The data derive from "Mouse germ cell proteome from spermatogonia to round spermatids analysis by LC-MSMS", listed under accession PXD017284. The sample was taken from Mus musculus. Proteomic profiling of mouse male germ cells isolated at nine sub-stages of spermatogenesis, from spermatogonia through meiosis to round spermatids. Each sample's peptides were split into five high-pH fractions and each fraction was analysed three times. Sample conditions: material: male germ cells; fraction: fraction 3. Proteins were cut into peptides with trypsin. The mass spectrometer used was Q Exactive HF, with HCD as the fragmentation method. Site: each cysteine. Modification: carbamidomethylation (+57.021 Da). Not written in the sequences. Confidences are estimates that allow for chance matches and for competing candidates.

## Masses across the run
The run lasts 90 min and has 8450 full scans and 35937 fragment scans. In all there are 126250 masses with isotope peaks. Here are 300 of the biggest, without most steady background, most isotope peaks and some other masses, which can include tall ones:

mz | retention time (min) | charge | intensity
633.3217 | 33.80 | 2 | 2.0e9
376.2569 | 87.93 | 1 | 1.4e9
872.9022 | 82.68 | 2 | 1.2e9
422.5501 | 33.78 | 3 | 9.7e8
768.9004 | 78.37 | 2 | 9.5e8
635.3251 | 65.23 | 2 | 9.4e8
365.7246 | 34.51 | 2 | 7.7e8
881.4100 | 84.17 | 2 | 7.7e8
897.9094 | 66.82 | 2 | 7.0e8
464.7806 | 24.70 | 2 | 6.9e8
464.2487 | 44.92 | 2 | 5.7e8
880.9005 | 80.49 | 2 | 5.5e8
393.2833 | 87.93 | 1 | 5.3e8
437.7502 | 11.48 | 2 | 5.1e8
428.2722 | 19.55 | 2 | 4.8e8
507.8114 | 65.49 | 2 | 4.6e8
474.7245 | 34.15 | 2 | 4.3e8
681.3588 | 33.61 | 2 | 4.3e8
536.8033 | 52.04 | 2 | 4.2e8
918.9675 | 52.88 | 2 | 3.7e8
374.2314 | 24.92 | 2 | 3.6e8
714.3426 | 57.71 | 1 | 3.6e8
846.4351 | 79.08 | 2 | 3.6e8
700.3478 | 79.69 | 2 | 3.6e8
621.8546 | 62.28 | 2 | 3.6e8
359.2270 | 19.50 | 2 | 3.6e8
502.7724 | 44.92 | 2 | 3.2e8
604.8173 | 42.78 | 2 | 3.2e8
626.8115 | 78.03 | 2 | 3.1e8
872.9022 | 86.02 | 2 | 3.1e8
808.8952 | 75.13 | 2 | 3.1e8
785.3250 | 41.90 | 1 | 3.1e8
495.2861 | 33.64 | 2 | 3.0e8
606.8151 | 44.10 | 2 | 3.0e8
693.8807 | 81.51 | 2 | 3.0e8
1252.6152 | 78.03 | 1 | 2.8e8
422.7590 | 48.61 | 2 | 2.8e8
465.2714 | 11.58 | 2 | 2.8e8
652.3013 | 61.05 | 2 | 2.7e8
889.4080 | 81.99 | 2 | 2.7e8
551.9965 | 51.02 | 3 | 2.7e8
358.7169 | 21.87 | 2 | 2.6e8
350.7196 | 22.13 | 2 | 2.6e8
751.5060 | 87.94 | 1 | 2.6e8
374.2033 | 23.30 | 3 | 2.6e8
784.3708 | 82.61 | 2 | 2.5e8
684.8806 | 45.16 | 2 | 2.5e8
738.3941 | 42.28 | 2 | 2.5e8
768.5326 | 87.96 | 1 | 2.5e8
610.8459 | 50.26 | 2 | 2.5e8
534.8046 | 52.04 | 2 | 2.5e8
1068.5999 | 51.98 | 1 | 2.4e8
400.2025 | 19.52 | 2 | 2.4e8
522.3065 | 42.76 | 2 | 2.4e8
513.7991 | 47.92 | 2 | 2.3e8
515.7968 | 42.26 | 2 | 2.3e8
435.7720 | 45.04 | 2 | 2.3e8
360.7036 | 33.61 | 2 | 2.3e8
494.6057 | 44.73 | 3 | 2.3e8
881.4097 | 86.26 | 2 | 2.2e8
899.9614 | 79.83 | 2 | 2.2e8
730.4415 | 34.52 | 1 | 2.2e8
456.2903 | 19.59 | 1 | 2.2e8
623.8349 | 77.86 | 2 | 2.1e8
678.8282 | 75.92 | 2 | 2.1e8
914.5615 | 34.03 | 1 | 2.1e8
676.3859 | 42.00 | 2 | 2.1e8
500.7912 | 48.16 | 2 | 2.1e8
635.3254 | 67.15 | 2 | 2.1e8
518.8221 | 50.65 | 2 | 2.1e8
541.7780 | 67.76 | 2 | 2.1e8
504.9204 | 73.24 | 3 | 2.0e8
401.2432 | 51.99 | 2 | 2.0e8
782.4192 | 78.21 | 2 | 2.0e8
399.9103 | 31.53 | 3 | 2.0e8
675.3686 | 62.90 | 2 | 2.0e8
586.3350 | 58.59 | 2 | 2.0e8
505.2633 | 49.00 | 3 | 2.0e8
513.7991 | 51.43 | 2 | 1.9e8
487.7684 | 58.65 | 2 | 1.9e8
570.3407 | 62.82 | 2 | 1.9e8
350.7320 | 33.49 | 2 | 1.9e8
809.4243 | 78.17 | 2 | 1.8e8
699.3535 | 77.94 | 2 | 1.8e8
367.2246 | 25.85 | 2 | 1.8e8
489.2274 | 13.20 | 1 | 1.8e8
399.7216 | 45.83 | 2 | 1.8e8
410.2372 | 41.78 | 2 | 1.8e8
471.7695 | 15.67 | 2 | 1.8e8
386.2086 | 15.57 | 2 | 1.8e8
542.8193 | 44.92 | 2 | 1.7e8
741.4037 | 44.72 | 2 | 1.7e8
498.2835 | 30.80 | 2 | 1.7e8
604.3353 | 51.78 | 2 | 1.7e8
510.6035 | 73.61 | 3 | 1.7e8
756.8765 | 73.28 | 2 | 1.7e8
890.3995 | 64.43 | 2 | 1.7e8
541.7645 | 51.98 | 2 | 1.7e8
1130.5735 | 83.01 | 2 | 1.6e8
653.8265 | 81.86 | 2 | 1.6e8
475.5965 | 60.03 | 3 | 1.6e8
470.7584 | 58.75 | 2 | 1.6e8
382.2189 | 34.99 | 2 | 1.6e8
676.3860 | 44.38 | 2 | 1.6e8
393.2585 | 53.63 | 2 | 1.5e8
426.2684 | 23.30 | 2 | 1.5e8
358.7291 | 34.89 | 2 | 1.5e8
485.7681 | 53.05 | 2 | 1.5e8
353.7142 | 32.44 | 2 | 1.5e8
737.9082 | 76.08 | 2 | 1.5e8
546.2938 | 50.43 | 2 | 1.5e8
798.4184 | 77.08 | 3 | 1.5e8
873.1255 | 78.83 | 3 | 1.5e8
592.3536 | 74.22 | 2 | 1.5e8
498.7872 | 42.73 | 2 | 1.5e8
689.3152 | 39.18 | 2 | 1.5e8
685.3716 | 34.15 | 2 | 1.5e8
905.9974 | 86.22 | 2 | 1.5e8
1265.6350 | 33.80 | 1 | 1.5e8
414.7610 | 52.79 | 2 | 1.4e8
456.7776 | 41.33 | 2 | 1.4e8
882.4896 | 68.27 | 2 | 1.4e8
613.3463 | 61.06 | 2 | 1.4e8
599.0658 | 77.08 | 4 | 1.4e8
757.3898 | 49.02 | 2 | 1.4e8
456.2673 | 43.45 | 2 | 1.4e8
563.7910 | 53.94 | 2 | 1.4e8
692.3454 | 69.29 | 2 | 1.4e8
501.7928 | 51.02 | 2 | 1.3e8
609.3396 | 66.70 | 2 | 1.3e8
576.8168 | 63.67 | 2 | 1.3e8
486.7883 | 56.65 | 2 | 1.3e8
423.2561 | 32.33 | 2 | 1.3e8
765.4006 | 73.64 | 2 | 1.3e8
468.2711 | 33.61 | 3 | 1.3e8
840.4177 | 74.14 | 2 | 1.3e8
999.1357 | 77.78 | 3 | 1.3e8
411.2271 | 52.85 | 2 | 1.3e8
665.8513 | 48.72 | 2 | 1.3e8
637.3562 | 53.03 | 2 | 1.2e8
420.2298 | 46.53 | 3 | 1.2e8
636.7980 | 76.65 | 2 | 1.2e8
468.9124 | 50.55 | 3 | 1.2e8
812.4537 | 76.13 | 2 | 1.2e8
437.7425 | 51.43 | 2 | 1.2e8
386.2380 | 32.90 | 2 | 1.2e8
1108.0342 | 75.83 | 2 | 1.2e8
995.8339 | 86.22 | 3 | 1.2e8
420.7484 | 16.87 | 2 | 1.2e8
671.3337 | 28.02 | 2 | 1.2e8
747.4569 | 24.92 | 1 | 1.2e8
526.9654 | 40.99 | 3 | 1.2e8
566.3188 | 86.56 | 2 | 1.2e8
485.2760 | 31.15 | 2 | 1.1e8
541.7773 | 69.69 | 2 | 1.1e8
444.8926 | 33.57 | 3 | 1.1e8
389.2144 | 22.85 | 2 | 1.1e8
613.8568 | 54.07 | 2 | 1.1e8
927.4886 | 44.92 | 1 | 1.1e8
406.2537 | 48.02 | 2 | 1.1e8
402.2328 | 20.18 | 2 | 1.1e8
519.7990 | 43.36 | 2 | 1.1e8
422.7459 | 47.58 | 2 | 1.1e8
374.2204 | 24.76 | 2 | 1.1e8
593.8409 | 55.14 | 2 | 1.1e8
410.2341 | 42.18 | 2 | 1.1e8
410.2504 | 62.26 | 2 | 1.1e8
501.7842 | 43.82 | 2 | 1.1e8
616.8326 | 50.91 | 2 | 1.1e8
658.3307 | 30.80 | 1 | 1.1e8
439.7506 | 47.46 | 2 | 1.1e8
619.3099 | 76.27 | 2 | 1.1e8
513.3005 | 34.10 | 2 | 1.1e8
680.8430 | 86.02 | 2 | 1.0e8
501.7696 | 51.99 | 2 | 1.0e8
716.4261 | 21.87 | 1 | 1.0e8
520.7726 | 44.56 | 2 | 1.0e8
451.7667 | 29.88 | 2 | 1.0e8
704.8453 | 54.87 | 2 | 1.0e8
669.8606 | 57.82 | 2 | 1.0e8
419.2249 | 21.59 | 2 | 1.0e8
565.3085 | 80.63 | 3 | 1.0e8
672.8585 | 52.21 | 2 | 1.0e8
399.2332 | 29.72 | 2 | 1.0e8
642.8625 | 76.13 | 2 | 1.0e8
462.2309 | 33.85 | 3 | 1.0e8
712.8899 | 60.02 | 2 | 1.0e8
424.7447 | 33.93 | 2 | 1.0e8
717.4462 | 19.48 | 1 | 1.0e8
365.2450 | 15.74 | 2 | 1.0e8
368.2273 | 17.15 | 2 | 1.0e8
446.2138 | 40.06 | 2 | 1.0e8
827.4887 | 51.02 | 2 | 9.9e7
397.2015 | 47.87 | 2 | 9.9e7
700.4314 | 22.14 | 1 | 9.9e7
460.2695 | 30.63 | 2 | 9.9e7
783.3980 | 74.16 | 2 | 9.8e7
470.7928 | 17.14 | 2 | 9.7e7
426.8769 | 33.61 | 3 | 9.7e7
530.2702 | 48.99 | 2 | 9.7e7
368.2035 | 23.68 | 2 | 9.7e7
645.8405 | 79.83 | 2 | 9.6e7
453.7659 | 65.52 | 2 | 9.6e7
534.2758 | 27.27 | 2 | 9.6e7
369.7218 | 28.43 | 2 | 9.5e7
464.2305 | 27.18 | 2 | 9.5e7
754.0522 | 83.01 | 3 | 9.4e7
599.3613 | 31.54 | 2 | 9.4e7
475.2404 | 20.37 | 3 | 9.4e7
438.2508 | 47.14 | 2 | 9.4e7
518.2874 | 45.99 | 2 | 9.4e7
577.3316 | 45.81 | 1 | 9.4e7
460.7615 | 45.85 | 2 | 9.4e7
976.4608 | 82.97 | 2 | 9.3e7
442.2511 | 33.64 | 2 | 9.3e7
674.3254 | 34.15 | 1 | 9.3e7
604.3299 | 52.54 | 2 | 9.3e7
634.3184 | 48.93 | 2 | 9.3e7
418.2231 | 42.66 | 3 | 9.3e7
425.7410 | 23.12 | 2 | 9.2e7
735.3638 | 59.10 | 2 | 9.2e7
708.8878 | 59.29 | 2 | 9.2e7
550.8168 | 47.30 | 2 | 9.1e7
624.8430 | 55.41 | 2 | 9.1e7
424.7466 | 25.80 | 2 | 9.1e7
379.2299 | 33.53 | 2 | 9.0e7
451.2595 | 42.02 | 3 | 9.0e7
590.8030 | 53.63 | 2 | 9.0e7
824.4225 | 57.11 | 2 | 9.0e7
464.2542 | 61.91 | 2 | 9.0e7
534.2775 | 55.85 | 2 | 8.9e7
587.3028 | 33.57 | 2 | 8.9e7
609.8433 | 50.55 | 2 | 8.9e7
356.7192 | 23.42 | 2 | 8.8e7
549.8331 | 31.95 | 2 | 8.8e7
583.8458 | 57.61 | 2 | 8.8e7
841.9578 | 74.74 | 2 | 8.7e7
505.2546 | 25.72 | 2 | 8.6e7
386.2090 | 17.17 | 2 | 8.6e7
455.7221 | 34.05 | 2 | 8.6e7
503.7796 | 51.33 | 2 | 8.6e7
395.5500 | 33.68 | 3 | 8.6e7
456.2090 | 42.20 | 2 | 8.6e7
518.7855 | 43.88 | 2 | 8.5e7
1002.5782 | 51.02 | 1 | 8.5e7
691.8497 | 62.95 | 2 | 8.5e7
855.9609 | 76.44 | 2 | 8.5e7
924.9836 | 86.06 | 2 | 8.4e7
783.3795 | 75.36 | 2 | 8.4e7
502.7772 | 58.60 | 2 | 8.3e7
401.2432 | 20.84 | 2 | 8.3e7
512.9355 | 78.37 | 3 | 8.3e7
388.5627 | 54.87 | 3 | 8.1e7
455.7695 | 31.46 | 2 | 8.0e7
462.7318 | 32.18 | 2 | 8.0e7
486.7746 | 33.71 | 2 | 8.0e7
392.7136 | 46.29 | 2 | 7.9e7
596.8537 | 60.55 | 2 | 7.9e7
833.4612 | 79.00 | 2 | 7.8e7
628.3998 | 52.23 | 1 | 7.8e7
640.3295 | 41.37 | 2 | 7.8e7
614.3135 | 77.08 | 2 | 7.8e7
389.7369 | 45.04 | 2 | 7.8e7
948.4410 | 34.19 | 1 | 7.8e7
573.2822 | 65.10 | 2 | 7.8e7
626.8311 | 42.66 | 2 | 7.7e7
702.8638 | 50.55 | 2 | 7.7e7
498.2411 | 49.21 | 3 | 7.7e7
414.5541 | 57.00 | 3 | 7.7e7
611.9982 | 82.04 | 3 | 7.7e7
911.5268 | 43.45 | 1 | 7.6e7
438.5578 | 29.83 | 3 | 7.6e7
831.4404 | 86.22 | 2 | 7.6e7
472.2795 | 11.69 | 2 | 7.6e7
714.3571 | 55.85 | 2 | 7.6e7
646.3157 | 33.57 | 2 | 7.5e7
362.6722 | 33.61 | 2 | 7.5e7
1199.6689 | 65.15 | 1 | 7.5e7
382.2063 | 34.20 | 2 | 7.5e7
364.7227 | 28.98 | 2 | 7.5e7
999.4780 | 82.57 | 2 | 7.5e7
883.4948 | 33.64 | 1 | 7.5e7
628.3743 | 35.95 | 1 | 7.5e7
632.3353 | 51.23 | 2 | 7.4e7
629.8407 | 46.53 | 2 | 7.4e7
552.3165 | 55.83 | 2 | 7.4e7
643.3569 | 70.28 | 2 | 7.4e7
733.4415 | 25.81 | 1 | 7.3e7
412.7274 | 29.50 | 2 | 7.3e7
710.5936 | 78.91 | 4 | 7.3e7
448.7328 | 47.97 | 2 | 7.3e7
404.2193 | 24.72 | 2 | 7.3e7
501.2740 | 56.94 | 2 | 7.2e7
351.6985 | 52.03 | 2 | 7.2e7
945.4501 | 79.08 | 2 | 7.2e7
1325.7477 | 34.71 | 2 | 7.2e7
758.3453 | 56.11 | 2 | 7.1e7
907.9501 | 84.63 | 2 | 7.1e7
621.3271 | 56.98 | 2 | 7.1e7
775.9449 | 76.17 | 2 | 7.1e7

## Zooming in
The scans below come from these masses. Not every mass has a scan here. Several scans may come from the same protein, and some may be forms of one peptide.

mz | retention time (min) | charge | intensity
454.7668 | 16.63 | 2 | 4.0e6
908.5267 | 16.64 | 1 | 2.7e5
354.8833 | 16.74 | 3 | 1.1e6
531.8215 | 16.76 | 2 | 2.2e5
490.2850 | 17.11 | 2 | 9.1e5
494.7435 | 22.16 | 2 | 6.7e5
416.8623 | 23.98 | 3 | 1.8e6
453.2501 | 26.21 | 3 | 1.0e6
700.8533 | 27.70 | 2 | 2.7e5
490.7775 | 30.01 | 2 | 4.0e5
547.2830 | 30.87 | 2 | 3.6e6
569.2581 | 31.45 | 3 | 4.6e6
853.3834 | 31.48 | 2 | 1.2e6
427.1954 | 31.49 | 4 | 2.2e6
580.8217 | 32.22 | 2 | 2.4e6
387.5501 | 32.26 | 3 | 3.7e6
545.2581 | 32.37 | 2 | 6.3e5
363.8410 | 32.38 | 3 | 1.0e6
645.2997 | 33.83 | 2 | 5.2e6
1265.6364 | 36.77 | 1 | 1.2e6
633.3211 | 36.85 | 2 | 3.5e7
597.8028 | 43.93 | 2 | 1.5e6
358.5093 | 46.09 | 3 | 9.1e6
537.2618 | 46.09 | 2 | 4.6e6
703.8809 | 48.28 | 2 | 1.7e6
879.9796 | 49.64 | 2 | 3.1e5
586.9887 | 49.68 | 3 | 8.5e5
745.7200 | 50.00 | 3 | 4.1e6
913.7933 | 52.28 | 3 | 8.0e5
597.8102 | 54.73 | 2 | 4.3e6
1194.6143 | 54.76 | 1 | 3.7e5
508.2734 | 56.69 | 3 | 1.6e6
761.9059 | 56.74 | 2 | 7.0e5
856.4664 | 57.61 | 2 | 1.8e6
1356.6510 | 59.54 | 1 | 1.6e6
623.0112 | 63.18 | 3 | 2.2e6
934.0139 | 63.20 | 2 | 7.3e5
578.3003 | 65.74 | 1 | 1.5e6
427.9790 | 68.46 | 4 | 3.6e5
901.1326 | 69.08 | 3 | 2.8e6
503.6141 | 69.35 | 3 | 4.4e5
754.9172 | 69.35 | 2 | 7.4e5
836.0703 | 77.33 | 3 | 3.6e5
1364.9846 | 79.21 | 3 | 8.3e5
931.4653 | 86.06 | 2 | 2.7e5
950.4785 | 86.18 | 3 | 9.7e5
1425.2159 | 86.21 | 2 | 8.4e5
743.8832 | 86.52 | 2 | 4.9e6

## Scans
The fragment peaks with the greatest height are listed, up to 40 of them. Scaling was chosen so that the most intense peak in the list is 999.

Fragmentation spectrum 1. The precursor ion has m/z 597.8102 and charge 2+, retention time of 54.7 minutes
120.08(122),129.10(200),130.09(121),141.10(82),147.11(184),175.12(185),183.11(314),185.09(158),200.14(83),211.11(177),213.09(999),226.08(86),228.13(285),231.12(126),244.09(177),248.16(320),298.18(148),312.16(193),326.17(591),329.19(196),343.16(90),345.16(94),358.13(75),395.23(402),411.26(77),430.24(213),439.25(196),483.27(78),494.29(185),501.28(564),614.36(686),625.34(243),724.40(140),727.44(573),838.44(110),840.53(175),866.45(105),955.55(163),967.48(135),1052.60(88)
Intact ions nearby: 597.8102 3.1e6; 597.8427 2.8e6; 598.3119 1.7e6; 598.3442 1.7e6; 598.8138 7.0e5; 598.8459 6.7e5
ID: LNENVMVFTK [high, 99%]
Ion assignments:
y3+ 395.23
y2+ 248.16
b2+ 228.13
y5+ 625.34
y1-H2O+ 129.10
y4+ 494.29
y1+ 147.11
b2-NH3+ 211.11
y6+ 724.40
y8+ 967.48
F immonium 120.08
y1-NH3+ 130.09
y7+ 838.44
internal NVM 345.16
internal ENV 343.16
a2+ 200.14
internal NEN 358.13
Apparently also in the isolation window: AAPDILIATPGR, charge 2, m/z 597.84; its peaks: y1+ 175.12, y3+ 329.19, y4+ 430.24, y5+ 501.28, y6+ 614.36, y7+ 727.44, y8+ 840.53, y9+ 955.55, y10+ 1052.60

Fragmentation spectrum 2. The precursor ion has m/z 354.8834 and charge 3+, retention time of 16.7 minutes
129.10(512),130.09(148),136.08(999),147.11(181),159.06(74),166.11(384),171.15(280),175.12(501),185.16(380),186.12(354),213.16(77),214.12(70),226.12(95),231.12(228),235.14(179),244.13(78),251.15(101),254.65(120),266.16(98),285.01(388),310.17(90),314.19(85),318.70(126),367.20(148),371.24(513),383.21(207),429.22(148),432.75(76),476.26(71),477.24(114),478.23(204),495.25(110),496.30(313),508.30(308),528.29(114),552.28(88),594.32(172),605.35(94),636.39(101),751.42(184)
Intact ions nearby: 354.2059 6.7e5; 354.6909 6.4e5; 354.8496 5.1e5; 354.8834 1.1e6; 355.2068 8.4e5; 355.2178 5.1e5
ID: VVIDKHPVR [high, 99%]
Ion assignments:
y3+ 371.24
y1+ 175.12
y3++ 186.12
y4+ 508.30
a2+ 171.15
y6+ 751.42
y5++ 318.70
y4++ 254.65
y5+ 636.39
y7++ 432.75

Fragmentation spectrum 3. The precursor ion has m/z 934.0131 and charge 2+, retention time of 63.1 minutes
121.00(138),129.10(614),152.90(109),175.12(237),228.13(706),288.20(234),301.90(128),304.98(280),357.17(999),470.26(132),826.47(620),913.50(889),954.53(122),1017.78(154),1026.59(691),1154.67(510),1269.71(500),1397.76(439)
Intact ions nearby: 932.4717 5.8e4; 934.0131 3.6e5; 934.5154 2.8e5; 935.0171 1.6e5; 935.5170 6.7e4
ID: VQELQDKLSPLAQELR [high, 99%]
Ion assignments:
b3+ 357.17
y8+ 913.50
b2+ 228.13
y9+ 1026.59
y7+ 826.47
y10+ 1154.67
y11+ 1269.71
y12+ 1397.76
y1+ 175.12
y2+ 288.20
b4+ 470.26
b8+ 954.53

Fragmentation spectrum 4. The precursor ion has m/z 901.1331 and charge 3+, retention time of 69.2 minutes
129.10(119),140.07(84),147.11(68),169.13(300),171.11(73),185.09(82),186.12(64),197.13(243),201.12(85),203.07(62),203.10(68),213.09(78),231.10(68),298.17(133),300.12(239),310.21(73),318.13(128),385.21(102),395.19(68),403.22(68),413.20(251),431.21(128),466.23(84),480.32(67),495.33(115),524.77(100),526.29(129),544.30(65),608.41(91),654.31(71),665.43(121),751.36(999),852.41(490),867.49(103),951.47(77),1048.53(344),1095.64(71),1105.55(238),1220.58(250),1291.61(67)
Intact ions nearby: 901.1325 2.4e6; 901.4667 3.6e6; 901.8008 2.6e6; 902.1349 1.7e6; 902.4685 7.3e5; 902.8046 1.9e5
ID: ETSLLGKPVLGLSDAN[Deamidated]GPVTPSTSTMK [high, 99%]
Ion assignments:
y7+ 751.36
y8+ 852.41
y10+ 1048.53
internal PV-CO 169.13
b4-H2O+ 413.20
y12+ 1220.58
internal PV 197.13
b3-H2O+ 300.12
y11+ 1105.55
internal PVT 298.17
b5-H2O+ 526.29
b4+ 431.21
b3+ 318.13
y1-H2O+ 129.10
internal VTPS 385.21
y10++ 524.77
internal SL 201.12
y4+ 466.23
internal PS 185.09
b2-H2O+ 213.09
y9+ 951.47
internal PVL 310.21
internal LG 171.11
y6+ 654.31
b11+ 1095.64
b2+ 231.10
y1+ 147.11
a2+ 203.10
a4+ 403.22
internal PVLGL 480.32
y13+ 1291.61
b5+ 544.30
internal GK 186.12
internal SD 203.07

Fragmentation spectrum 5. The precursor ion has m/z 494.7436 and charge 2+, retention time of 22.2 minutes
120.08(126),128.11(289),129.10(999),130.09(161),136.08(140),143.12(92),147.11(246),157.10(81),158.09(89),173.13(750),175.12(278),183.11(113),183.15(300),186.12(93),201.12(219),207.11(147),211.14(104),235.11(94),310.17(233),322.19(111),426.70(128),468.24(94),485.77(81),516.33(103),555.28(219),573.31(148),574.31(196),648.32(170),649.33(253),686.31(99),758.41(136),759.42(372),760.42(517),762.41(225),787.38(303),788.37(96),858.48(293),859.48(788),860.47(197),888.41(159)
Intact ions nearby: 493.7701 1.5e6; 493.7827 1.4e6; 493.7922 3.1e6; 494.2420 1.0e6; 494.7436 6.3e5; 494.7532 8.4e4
ID: VTTMSSAYK picked at isotope +1 [high, 99%]
Ion assignments:
y1-H2O+ 129.10
a2+ 173.13
y1+ 147.11
y2+ 310.17
b2+ 201.12
y5+ 555.28
y1-NH3+ 130.09
y8+ 888.41
Y immonium 136.08
b2-H2O+ 183.11
y6+ 686.31
y4+ 468.24

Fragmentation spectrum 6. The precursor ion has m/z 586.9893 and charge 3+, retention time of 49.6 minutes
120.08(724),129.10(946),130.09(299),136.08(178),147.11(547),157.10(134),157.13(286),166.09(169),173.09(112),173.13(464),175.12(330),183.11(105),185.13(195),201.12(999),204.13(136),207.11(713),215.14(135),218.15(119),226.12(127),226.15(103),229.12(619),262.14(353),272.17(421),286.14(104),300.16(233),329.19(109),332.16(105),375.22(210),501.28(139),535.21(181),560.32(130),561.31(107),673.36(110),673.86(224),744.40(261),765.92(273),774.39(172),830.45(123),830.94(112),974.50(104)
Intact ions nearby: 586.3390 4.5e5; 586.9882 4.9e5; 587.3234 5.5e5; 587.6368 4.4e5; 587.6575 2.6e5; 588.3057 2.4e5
ID: VEAISLRPSSSASVLDK [fairly high, 90%]
Ion assignments:
a2+ 201.12
y1-H2O+ 129.10
b2+ 229.12
y1+ 147.11
y2+ 262.14
y1-NH3+ 130.09
y15++ 765.92
b3+ 300.16
y13++ 673.86
y3+ 375.22
y16++ 830.45

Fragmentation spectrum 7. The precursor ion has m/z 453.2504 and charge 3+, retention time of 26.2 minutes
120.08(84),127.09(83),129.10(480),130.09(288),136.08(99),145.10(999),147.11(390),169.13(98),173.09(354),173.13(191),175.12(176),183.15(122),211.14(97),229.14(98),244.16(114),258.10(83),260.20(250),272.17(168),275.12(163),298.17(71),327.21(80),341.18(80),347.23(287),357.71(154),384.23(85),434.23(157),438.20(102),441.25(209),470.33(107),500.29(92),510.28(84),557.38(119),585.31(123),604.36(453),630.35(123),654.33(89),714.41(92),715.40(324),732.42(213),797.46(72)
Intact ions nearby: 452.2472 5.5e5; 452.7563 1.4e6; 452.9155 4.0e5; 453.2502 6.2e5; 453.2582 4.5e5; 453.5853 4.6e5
ID: RVAGGSGSESPLLK [high, 99%]
Ion assignments:
y1-H2O+ 129.10
y1+ 147.11
y1-NH3+ 130.09
y2+ 260.20
b5+ 441.25
b7+ 585.31
y4+ 470.33
b8-H2O+ 654.33
b4+ 384.23
b6-H2O+ 510.28
b2-NH3++ 120.08
b3+ 327.21
internal SPL 298.17

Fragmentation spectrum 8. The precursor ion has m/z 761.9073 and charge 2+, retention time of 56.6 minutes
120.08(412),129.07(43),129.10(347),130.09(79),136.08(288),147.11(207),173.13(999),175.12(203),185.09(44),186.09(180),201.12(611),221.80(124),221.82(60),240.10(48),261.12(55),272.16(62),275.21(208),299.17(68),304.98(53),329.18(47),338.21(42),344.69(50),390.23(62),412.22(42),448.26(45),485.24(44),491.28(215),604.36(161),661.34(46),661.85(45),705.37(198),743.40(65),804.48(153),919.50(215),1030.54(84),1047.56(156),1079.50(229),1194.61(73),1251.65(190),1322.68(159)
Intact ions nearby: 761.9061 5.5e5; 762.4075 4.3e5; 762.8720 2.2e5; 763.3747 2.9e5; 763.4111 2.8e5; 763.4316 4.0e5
ID: SLAGFQDSILTDKK [high, 99%]
Ion assignments:
a2+ 173.13
b2+ 201.12
F immonium 120.08
y1-H2O+ 129.10
y4+ 491.28
y8+ 919.50
y2+ 275.21
y1+ 147.11
y11+ 1251.65
y5+ 604.36
y12+ 1322.68
y9+ 1047.56
y7+ 804.48
y9-NH3+ 1030.54
y1-NH3+ 130.09
y3+ 390.23
b3+ 272.16
b4+ 329.18
y12++ 661.85
internal AG 129.07

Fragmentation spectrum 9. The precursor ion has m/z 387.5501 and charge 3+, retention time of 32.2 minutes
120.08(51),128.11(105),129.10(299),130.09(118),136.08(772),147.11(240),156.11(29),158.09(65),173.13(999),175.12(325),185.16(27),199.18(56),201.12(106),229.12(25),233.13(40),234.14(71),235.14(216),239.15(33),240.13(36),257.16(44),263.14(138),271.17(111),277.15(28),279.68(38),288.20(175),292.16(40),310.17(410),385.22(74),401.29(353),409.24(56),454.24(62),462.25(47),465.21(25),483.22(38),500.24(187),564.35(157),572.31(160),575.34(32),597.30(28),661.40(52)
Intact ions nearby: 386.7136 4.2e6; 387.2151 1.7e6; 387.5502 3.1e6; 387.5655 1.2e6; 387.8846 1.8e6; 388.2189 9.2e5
ID: KQQDPYLLR [high, 99%]
Ion assignments:
Y immonium 136.08
y3+ 401.29
y1+ 175.12
b4+ 500.24
y2+ 288.20
y4+ 564.35
y2-NH3+ 271.17
b3+ 385.22
y1-NH3+ 158.09
y5+ 661.40
b2-H2O++ 120.08
b2+ 257.16
b4-NH3+ 483.22
b2-NH3+ 240.13
b2-H2O+ 239.15
b5+ 597.30
internal YL 277.15

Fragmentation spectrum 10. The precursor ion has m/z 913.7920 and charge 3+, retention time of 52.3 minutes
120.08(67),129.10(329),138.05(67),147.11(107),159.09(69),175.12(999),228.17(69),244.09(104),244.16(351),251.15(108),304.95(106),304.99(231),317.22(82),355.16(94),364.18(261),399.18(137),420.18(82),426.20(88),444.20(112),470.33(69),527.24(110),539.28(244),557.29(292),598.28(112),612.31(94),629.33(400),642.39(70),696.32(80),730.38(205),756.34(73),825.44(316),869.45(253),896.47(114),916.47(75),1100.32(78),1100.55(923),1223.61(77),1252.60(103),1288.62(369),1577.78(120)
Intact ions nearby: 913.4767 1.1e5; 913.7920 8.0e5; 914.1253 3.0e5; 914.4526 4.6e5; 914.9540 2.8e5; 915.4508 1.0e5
ID: KVPEQATAPSVDQVSTPSWTPQASAR picked at isotope +1 [fairly high, 90%]
Ion assignments:
y1+ 175.12
y10+ 1100.55
y6+ 629.33
y12+ 1288.62
b8+ 825.44
y7+ 730.38
internal PSVD 399.18
internal PEQATA 598.28
internal PEQAT 527.24
internal DQ 244.09
b12++ 612.31
internal PEQ 355.16
internal PEQA 426.20
b12+ 1223.61
y8+ 916.47
W immonium 159.09
b2+ 228.17

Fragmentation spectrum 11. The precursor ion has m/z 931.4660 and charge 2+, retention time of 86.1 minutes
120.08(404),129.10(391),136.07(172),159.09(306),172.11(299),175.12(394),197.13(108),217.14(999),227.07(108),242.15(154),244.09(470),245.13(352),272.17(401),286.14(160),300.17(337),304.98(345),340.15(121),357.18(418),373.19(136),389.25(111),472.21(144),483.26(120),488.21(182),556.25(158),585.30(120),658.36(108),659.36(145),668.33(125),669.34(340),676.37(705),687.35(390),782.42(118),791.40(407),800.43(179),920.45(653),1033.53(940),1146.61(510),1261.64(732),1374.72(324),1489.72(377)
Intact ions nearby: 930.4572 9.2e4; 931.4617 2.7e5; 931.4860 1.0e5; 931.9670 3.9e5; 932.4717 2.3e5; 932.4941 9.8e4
ID: MLQDLDILEDWTTIR [high, 99%]
Ion assignments:
a2+ 217.14
y8+ 1033.53
y10+ 1261.64
y5+ 676.37
y7+ 920.45
y9+ 1146.61
internal QD 244.09
internal LQD 357.18
y6+ 791.40
y1+ 175.12
b2+ 245.13
y11+ 1374.72
W immonium 159.09
b4+ 488.21
internal LQ 242.15
y5-NH3+ 659.36
b3+ 373.19
y3+ 389.25
y5-H2O+ 658.36

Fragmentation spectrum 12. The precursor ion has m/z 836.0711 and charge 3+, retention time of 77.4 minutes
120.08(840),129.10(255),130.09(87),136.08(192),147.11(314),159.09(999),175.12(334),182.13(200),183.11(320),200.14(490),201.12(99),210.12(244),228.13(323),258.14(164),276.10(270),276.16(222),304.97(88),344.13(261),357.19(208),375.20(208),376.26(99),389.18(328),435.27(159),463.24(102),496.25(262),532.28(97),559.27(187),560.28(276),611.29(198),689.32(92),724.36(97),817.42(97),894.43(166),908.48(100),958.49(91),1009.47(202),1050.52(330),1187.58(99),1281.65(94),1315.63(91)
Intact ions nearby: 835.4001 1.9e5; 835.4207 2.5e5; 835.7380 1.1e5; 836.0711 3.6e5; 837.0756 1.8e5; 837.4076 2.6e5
ID: QVFLPMDVCVQHGVSQEDFLR picked at isotope +2 [fairly high, 90%]
Ion assignments:
F immonium 120.08
a2+ 200.14
y1+ 175.12
y9+ 1050.52
b2+ 228.13
internal PMD 344.13
b2-H2O+ 210.12
b3-H2O+ 357.19
b3+ 375.20
y7+ 894.43
y3+ 435.27
y10+ 1187.58
y4-H2O+ 532.28
y11+ 1315.63

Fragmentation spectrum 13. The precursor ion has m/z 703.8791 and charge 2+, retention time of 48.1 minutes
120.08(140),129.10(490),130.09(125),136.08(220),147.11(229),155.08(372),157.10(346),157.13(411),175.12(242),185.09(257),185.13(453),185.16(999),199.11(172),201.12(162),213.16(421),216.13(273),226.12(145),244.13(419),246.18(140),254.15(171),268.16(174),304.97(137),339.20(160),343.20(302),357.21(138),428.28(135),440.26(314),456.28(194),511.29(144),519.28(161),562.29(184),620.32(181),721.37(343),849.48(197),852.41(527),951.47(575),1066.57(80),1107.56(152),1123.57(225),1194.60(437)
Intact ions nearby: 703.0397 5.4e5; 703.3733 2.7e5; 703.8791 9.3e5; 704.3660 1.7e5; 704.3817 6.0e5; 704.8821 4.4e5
ID: VLSGVVMTTGTDVK [high, 99%]
Ion assignments:
a2+ 185.16
y9+ 951.47
y8+ 852.41
y1-H2O+ 129.10
y12+ 1194.60
b2+ 213.16
internal SGV 244.13
internal GV 157.10
y7+ 721.37
y3-H2O+ 343.20
y1+ 147.11
b5+ 456.28
y6+ 620.32
internal LS 201.12
y5+ 519.28
b4-H2O+ 339.20
y11+ 1107.56
internal SGV-H2O 226.12
y2+ 246.18
b4+ 357.21
a5+ 428.28
y1-NH3+ 130.09

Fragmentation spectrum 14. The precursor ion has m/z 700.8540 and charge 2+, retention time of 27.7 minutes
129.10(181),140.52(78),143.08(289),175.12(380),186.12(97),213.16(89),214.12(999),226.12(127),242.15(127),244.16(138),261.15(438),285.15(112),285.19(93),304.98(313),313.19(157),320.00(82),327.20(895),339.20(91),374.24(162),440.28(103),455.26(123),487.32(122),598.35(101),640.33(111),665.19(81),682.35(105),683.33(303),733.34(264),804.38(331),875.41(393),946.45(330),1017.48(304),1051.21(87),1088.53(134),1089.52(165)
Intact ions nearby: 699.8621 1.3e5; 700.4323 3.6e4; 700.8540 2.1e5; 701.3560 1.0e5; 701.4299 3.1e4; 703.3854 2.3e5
ID: AAAVAAAAAAQCQAR [high, 99%]
Ion assignments:
b3+ 214.12
y8+ 875.41
y1+ 175.12
y7+ 804.38
y9+ 946.45
y10+ 1017.48
b2+ 143.08
y6+ 733.34
b4+ 313.19
y11+ 1088.53
internal AAV 242.15
b6+ 455.26
internal AAAA 285.15
a3+ 186.12
a4+ 285.19

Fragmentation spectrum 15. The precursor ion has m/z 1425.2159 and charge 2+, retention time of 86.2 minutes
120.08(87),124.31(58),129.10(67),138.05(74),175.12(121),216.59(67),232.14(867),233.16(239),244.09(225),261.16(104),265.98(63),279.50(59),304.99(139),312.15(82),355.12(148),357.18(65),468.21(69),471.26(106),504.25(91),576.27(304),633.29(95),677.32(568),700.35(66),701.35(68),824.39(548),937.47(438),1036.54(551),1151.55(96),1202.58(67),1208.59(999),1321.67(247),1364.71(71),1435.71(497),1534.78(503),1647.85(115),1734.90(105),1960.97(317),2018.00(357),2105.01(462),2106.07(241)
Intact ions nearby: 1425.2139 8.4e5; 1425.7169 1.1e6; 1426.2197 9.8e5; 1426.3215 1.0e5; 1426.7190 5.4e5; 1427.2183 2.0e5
ID: LFENQLSGPESIVNIGDVLFTGTADGR [high, 99%]
Ion assignments:
y12+ 1208.59
y2+ 232.14
y7+ 677.32
y10+ 1036.54
y8+ 824.39
y15+ 1534.78
y14+ 1435.71
y9+ 937.47
y20+ 2018.00
y19+ 1960.97
y6+ 576.27
y13+ 1321.67
a2+ 233.16
internal EN 244.09
y1+ 175.12
y16+ 1647.85
y17+ 1734.90
b2+ 261.16
y11+ 1151.55
b4+ 504.25
F immonium 120.08
b11+ 1202.58

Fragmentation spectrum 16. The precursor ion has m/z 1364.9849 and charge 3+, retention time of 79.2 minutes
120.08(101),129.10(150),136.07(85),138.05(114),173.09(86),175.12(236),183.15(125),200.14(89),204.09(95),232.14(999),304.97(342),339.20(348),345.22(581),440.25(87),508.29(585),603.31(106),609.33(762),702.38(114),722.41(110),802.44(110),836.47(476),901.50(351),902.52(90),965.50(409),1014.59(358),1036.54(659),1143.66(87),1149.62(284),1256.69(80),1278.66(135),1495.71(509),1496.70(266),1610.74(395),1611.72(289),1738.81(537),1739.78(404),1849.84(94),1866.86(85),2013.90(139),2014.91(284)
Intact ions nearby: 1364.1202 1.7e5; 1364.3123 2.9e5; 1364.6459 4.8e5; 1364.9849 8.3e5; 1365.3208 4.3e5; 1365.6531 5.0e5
ID: KAPIQTYVLGANNEETANYFQGADGCELAENITYLGR picked at isotope +2 [fairly high, 95%]
Ion assignments:
y2+ 232.14
y5+ 609.33
y9+ 1036.54
y4+ 508.29
y3+ 345.22
y16+ 1738.81
y13+ 1495.71
y7+ 836.47
y8+ 965.50
y14+ 1610.74
b9+ 1014.59
b8+ 901.50
internal PIQ 339.20
y18+ isotope 2014.91
y10+ 1149.62
y1+ 175.12
y18+ 2013.90
y11+ 1278.66
internal PIQTYV 702.38
b7+ 802.44
y6+ 722.41
internal PIQTY 603.31
F immonium 120.08
y17-NH3+ 1849.84
b2+ 200.14
internal PIQT 440.25
internal TA 173.09
Y immonium 136.07
y17+ 1866.86
b12+ 1256.69

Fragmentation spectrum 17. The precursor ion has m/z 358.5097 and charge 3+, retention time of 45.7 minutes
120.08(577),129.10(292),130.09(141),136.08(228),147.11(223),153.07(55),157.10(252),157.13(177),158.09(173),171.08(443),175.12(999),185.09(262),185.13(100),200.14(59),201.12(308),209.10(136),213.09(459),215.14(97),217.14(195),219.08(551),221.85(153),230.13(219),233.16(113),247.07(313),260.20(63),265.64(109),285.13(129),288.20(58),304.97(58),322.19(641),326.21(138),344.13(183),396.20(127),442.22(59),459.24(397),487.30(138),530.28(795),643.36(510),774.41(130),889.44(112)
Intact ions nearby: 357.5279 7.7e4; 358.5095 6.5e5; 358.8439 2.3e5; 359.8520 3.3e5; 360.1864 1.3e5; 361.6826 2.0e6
ID: SPDMLAHFR [high, 99%]
Ion assignments:
y1+ 175.12
y4+ 530.28
y2+ 322.19
F immonium 120.08
internal DM-CO 219.08
y5+ 643.36
internal PD 213.09
y3+ 459.24
internal DM 247.07
b2+ 185.09
a2+ 157.10
y3++ 230.13
internal PDM 344.13
internal LA-CO 157.13
y1-NH3+ 158.09
internal AH 209.10
y6+ 774.41
internal HF 285.13
y7+ 889.44
y4++ 265.64
internal LA 185.13
y3-NH3+ 442.22

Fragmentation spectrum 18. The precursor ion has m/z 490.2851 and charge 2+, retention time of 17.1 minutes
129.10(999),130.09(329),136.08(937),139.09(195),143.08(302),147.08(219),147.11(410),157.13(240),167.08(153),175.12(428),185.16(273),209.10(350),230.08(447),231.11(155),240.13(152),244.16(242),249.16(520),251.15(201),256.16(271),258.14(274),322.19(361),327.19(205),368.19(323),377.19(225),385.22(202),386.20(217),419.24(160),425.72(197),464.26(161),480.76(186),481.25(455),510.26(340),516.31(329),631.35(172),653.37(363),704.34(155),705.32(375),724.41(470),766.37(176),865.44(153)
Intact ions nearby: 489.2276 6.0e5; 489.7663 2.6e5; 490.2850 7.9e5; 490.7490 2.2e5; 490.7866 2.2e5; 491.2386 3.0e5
ID: AAIAHLQQK [high, 99%]
Ion assignments:
y1-H2O+ 129.10
y6+ 724.41
y1+ 147.11
y5+ 653.37
internal IAH 322.19
y1-NH3+ 130.09
y4+ 516.31
b2+ 143.08
y2-NH3+ 258.14
b3+ 256.16
y3-NH3+ 386.20
y5++ 327.19
y3-H2O+ 385.22
b5+ 464.26
y7++ 419.24

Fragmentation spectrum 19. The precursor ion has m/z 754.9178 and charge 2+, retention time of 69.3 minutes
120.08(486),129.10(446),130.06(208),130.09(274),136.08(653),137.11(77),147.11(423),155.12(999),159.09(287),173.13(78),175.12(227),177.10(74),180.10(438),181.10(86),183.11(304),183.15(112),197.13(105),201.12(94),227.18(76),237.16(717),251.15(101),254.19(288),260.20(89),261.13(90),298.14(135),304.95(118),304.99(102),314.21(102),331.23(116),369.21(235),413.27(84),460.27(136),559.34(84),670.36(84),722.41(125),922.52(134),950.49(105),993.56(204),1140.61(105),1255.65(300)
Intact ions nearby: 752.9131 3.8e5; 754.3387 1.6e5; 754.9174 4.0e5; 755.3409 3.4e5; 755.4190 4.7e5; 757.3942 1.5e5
ID: [Delta:H(2)C(2)]-VKDFATVYVEAIK [fairly high, 85%] / something unlisted [very low, 15%]
Ion assignments:
b2-NH3+ 237.16
Y immonium 136.08
F immonium 120.08
y1-H2O+ 129.10
y1+ 147.11
internal TV-H2O 183.11
y11+ 1255.65
b2+ 254.19
y1-NH3+ 130.09
b3+ 369.21
y9+ 993.56
y4+ 460.27
y8+ 922.52
y6+ 722.41
y3+ 331.23
b8+ 950.49
y3-NH3+ 314.21
internal TV 201.12
y2+ 260.20
y5+ 559.34
b6-H2O+ 670.36
internal TV-CO 173.13

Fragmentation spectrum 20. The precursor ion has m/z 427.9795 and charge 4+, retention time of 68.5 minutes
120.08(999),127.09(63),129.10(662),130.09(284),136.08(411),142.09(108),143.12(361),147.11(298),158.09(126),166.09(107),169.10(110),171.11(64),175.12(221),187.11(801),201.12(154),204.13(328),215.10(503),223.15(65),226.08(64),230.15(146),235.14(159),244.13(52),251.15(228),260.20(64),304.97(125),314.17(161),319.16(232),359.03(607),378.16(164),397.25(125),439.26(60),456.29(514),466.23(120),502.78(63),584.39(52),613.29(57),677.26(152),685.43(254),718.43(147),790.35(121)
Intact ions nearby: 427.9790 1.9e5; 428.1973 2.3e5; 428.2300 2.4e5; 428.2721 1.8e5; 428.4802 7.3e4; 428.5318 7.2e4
ID: DVVYDIASQAHLHLK [high, 99%]
Ion assignments:
a2+ 187.11
y1-H2O+ 129.10
b2+ 215.10
Y immonium 136.08
y1+ 147.11
y1-NH3+ 130.09
internal VYD 378.16
b3+ 314.17
y6+ 718.43
y3+ 397.25
y2+ 260.20
y9++ 502.78

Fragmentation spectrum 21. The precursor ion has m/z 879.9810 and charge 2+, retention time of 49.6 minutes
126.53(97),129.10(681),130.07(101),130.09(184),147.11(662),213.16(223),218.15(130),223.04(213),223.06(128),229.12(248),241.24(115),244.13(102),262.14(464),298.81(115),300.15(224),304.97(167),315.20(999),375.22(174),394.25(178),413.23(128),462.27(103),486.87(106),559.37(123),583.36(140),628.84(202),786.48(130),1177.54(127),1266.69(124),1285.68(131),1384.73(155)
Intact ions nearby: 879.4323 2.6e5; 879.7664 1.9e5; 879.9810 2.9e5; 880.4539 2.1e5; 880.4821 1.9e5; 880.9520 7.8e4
The same neutral mass as scan 6, in a different charge state and at about the same time. The peaks in common include scan 6's b2+, b3+, y1+, y2+ and y3+.
ID: VEAISLRPSSSASVLDK [fairly high, 90%]
Ion assignments:
y1-H2O+ 129.10
y1+ 147.11
y2+ 262.14
b2+ 229.12
b3+ 300.15
y1-NH3+ 130.09
y3+ 375.22
b14+ 1384.73
b4+ 413.23
y2-H2O+ 244.13

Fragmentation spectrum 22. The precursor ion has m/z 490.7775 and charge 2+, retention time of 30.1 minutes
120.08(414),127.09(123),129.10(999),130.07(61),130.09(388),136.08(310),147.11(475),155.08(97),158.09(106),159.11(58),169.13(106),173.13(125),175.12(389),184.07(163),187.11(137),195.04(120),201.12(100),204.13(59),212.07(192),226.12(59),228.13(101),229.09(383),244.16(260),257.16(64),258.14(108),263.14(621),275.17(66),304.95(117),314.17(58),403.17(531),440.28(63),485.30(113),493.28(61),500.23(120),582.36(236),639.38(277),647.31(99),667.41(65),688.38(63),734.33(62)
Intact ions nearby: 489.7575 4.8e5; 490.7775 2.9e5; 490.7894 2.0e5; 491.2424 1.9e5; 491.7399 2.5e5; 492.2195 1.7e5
ID: NNLGPPLQK [high, 99%]
Ion assignments:
y1-H2O+ 129.10
y1+ 147.11
y1-NH3+ 130.09
b2+ 229.09
y6+ 639.38
y5+ 582.36
b2-NH3+ 212.07
y4+ 485.30
y2-NH3+ 258.14
y2+ 275.17
y2-H2O+ 257.16

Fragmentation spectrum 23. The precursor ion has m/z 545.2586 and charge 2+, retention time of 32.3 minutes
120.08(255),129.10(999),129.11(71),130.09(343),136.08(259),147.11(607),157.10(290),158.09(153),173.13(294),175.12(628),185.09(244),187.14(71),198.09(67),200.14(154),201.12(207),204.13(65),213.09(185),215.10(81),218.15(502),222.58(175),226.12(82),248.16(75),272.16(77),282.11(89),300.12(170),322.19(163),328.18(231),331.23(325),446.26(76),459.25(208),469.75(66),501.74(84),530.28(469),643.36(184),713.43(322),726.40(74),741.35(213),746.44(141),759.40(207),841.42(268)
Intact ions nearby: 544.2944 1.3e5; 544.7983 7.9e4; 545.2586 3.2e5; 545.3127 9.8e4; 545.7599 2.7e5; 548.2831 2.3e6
Against scan 17, this peptide measures about 16.00 Da heavier. Shared peaks include that scan's b2+, y1+, y2+, y3+, y4+ and y5+.
ID: SPDM[Oxidation]LAHFR [high, 99%]
Ion assignments:
y1+ 175.12
y4+ 530.28
a2+ 157.10
y7-CH4SO+ 841.42
F immonium 120.08
b2+ 185.09
y3+ 459.25
y5+ 643.36
b3+ 300.12
y2+ 322.19
y1-NH3+ 158.09
b3-H2O+ 282.11
y8++ 501.74
y6-CH4SO+ 726.40
R immonium 129.11

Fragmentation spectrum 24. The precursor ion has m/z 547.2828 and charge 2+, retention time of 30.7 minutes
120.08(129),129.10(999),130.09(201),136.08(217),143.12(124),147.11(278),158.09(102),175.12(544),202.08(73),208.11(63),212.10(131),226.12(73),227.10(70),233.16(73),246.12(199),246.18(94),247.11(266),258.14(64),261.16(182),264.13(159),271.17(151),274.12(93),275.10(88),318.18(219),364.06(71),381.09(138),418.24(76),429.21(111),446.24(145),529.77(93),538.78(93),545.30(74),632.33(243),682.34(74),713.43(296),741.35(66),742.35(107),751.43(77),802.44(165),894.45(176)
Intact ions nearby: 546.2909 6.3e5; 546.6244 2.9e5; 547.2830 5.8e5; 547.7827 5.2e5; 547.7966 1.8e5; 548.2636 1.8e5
ID: QYGLSVQGNK [high, 99%]
Ion assignments:
y1-H2O+ 129.10
y1+ 147.11
y6+ 632.33
y3+ 318.18
Y immonium 136.08
y1-NH3+ 130.09
y2+ 261.16
y8+ 802.44
a2+ 264.13
y4+ 446.24
y4-NH3+ 429.21
b2-H2O+ 274.12
b2-NH3+ 275.10
y5+ 545.30
internal GLS 258.14

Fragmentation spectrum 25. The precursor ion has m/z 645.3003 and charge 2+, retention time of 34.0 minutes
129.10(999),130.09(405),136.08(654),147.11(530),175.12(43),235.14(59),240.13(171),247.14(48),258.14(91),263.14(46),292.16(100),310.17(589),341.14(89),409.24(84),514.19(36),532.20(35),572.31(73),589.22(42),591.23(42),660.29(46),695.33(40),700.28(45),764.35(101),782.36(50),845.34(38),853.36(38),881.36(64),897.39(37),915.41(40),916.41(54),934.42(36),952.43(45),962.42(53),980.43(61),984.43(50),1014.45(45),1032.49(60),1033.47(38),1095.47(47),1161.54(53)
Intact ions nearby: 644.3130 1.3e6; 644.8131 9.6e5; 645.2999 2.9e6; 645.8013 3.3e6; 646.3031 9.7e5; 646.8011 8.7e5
ID: no peptide assigned

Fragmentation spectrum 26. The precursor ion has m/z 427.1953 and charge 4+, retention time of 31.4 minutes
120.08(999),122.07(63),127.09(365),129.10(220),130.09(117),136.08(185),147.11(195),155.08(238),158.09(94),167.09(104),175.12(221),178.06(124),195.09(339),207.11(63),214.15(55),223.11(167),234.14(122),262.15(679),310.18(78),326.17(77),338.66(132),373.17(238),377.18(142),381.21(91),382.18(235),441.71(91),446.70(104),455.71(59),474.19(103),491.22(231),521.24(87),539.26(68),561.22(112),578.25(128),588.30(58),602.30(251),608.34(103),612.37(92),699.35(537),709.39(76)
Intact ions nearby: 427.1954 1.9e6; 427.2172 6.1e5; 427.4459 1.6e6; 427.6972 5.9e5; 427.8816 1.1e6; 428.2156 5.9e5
ID: GHSASVHSFAFSNDSR [high, 99%]
Ion assignments:
F immonium 120.08
y2+ 262.15
b2+ 195.09
b8-H2O++ 373.17
b8++ 382.18
y4+ 491.22
y1+ 175.12
y3+ 377.18
b7++ 338.66
y5+ 578.25
y5-NH3+ 561.22
a2+ 167.09
b9-H2O++ 446.70
y4-NH3+ 474.19
y1-NH3+ 158.09
b6-H2O+ 521.24
b6+ 539.26
b9++ 455.71

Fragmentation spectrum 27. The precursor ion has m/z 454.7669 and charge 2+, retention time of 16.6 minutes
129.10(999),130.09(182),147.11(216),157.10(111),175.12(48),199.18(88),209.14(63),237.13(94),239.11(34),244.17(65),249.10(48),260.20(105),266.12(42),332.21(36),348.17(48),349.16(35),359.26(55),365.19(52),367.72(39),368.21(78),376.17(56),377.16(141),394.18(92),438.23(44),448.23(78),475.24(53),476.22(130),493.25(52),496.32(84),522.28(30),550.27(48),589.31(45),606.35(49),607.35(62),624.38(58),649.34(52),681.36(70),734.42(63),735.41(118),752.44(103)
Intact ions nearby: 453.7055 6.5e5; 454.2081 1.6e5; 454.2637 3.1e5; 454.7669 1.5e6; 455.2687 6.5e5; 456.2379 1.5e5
ID: GVQQHVLK [high, 99%]
Ion assignments:
a2+ 129.10
y1+ 147.11
y1-NH3+ 130.09
y6-NH3+ 735.41
b2+ 157.10
y2+ 260.20
y6+ 752.44
internal HV 237.13
internal QQH 394.18
y4+ 496.32
y6-NH3++ 368.21
internal HV-CO 209.14
y5-NH3+ 607.35
y5+ 624.38
y3+ 359.26
internal QHV 365.19
internal VQQH 493.25
b6+ 649.34
b5+ 550.27
internal QH 266.12
a5+ 522.28

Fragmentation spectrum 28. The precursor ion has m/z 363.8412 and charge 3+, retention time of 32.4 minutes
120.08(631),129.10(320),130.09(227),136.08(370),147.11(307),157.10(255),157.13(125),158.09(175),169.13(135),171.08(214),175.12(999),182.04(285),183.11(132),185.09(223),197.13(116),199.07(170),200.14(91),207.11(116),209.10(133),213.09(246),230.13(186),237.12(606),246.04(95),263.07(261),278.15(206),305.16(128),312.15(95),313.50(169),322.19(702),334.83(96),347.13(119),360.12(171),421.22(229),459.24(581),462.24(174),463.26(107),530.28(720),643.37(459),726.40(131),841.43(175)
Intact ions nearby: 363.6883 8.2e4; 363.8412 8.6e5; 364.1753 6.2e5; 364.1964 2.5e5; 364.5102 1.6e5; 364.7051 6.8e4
The same neutral mass as scan 23, in a different charge state and at about the same time. Recurring here: scan 23's b2+, y1+, y2+, y3+, y4+ and y5+.
ID: SPDM[Oxidation]LAHFR [high, 99%]
Ion assignments:
y1+ 175.12
y4+ 530.28
y2+ 322.19
F immonium 120.08
y3+ 459.24
y5+ 643.37
internal DM[Oxidation] 263.07
a2+ 157.10
internal PD 213.09
b2+ 185.09
y3++ 230.13
y1-NH3+ 158.09
y7-CH4SO+ 841.43
internal PDM[Oxidation] 360.12
internal AH 209.10
y6-CH4SO+ 726.40
y2-NH3+ 305.16
y8+++ 334.83

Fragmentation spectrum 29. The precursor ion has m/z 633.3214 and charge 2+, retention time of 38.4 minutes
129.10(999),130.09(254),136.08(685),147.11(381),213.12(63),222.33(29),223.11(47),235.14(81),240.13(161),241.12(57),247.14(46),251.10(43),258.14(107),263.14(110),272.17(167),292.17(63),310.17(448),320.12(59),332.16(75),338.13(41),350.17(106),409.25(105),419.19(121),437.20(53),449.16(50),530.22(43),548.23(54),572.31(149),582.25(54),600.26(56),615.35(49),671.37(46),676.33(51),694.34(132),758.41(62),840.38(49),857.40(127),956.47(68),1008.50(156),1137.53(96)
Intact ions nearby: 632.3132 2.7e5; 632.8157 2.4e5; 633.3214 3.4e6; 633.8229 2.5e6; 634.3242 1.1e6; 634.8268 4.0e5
ID: KESYSVYVYK [high, 99%]
Ion assignments:
y1-H2O+ 129.10
Y immonium 136.08
y2+ 310.17
y1+ 147.11
y1-NH3+ 130.09
b2-H2O+ 240.13
y8+ 1008.50
y4+ 572.31
b6+ 694.34
b7+ 857.40
internal VY 263.14
b2+ 258.14
internal YSV 350.17
y3+ 409.25
y9+ 1137.53
internal VY-CO 235.14
internal YSV-H2O 332.16
b8+ 956.47
y2-H2O+ 292.17
y6+ 758.41
internal SYS-H2O 320.12
b2-NH3+ 241.12
internal SYSV 437.20
b6-H2O+ 676.33
b7-NH3+ 840.38
internal SY-CO 223.11
y5+ 671.37
internal SY 251.10
internal SYS 338.13

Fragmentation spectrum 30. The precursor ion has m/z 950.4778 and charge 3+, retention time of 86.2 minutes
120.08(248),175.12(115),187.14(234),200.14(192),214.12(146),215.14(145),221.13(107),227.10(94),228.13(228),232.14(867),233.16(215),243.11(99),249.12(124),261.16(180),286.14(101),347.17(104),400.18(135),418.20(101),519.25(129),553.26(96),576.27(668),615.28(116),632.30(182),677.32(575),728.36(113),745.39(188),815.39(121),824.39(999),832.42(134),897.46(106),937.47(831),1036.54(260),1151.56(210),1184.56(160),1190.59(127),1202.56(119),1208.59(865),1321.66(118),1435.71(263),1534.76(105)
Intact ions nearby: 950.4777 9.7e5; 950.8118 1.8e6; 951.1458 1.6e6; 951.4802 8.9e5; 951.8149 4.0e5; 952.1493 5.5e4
Same neutral mass as scan 15, at another charge and at about the same time. Shared peaks include that scan's y7+, y8+, y9+, y10+, y11+, y12+, y13+ and y14+.
ID: LFENQLSGPESIVNIGDVLFTGTADGR [high, 99%]
Ion assignments:
y8+ 824.39
y2+ 232.14
y12+ 1208.59
y9+ 937.47
y6+ 576.27
y7+ 677.32
y14+ 1435.71
y10+ 1036.54
F immonium 120.08
internal NI 228.13
a2+ 233.16
y11+ 1151.56
internal NI-CO 200.14
b6+ 745.39
b5+ 632.30
b2+ 261.16
b11-H2O+ 1184.56
internal VN 214.12
internal NIGD 400.18
b7+ 832.42
y5+ 519.25
y12-H2O+ 1190.59
internal FT 249.12
b7-NH3+ 815.39
b11+ 1202.56
y13+ 1321.66
b5-NH3+ 615.28
y1+ 175.12
b6-NH3+ 728.36
internal FT-CO 221.13
y3+ 347.17
internal IGD 286.14
y4+ 418.20
internal NQ 243.11
internal PE 227.10

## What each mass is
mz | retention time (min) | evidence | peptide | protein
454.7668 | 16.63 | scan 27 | GVQQHVLK | Rasa1
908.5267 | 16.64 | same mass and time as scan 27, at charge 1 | GVQQHVLK | Rasa1
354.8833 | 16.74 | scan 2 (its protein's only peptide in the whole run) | VVIDKHPVR | Ctdnep1 (rests on one peptide)
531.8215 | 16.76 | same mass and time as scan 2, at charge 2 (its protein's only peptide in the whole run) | VVIDKHPVR | Ctdnep1 (rests on one peptide)
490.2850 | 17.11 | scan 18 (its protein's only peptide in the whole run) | AAIAHLQQK | Tmcc1 (rests on one peptide)
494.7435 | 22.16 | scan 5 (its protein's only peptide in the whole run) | VTTMSSAYK picked at isotope +1 | Trim36 (rests on one peptide)
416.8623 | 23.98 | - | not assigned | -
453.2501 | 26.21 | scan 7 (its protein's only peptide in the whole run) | RVAGGSGSESPLLK | Ptdss2 (rests on one peptide)
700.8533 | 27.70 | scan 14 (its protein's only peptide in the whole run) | AAAVAAAAAAQCQAR | Mex3c (rests on one peptide)
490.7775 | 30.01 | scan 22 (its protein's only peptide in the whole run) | NNLGPPLQK | Gpatch8 (rests on one peptide)
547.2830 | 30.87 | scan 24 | QYGLSVQGNK | Rad18
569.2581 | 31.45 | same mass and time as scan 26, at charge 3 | GHSASVHSFAFSNDSR | Tbl2
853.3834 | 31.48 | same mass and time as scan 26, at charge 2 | GHSASVHSFAFSNDSR | Tbl2
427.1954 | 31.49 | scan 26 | GHSASVHSFAFSNDSR | Tbl2
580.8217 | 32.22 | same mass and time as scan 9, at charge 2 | KQQDPYLLR | Tbl2
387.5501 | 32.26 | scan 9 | KQQDPYLLR | Tbl2
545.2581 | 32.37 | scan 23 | SPDM[Oxidation]LAHFR | Ap1g1
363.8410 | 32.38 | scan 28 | SPDM[Oxidation]LAHFR | Ap1g1
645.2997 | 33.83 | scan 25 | not assigned | -
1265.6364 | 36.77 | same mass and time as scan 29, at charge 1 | KESYSVYVYK | H2bc7 (or a close relative)
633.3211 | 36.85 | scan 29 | KESYSVYVYK | H2bc7 (or a close relative)
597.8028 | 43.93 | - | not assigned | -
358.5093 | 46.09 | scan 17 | SPDMLAHFR | Ap1g1
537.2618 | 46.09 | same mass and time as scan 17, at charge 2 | SPDMLAHFR | Ap1g1
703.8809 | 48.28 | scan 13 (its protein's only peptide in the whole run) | VLSGVVMTTGTDVK | Adarb1 (rests on one peptide)
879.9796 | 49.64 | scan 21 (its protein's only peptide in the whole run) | VEAISLRPSSSASVLDK | Mex3d (rests on one peptide)
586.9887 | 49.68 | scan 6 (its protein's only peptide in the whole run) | VEAISLRPSSSASVLDK | Mex3d (rests on one peptide)
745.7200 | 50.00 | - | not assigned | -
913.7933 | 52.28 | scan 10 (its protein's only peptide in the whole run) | KVPEQATAPSVDQVSTPSWTPQASAR picked at isotope +1 | Taf1c (rests on one peptide)
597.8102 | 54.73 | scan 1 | LNENVMVFTK | Rad18
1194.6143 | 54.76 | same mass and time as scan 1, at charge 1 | LNENVMVFTK | Rad18
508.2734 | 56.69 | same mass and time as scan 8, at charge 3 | SLAGFQDSILTDKK | Cog7
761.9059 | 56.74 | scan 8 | SLAGFQDSILTDKK | Cog7
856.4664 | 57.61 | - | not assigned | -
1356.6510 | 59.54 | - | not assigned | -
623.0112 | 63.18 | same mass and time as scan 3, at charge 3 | VQELQDKLSPLAQELR | APOA1 of Bos taurus, a contaminant
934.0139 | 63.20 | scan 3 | VQELQDKLSPLAQELR | APOA1 of Bos taurus, a contaminant
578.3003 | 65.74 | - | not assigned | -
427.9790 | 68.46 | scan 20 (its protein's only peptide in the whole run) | DVVYDIASQAHLHLK | Ndufaf6 (rests on one peptide)
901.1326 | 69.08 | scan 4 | ETSLLGKPVLGLSDAN[Deamidated]GPVTPSTSTMK | Rad18
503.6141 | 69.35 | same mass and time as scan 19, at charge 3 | [Delta:H(2)C(2)]-VKDFATVYVEAIK | APOA1 of Bos taurus, a contaminant
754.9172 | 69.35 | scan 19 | [Delta:H(2)C(2)]-VKDFATVYVEAIK | APOA1 of Bos taurus, a contaminant
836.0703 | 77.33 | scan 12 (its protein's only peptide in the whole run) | QVFLPMDVCVQHGVSQEDFLR picked at isotope +2 | Ndufaf6 (rests on one peptide)
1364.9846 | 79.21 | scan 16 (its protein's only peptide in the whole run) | KAPIQTYVLGANNEETANYFQGADGCELAENITYLGR picked at isotope +2 | Cwf19l1 (rests on one peptide)
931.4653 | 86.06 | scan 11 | MLQDLDILEDWTTIR | Brms1l
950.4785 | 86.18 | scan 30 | LFENQLSGPESIVNIGDVLFTGTADGR | Apmap
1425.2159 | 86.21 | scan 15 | LFENQLSGPESIVNIGDVLFTGTADGR | Apmap
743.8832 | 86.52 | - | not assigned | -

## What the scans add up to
- Scans 1, 4 and 24: 3 peptides of E3 ubiquitin-protein ligase RAD18 (Rad18, Q9QXK2). These scans cover residues 171-197, 262-271 and 319-328 of its 509 residues.
- Scans 3 and 19: 2 peptides of Apolipoprotein A-I (APOA1, P15497, Bos taurus), a common contaminant. These scans cover residues 34-46 and 157-172 of its 265 residues.
- Scans 9 and 26: 2 peptides of Transducin beta-like protein 2 (Tbl2, Q9R099). These scans cover residues 273-288 and 310-318 of its 442 residues.
- Scans 12 and 20: 2 peptides of NADH dehydrogenase (ubiquinone) complex I, assembly factor 6 (Ndufaf6, A2AIL4). These scans cover residues 228-248 and 257-271 of its 333 residues.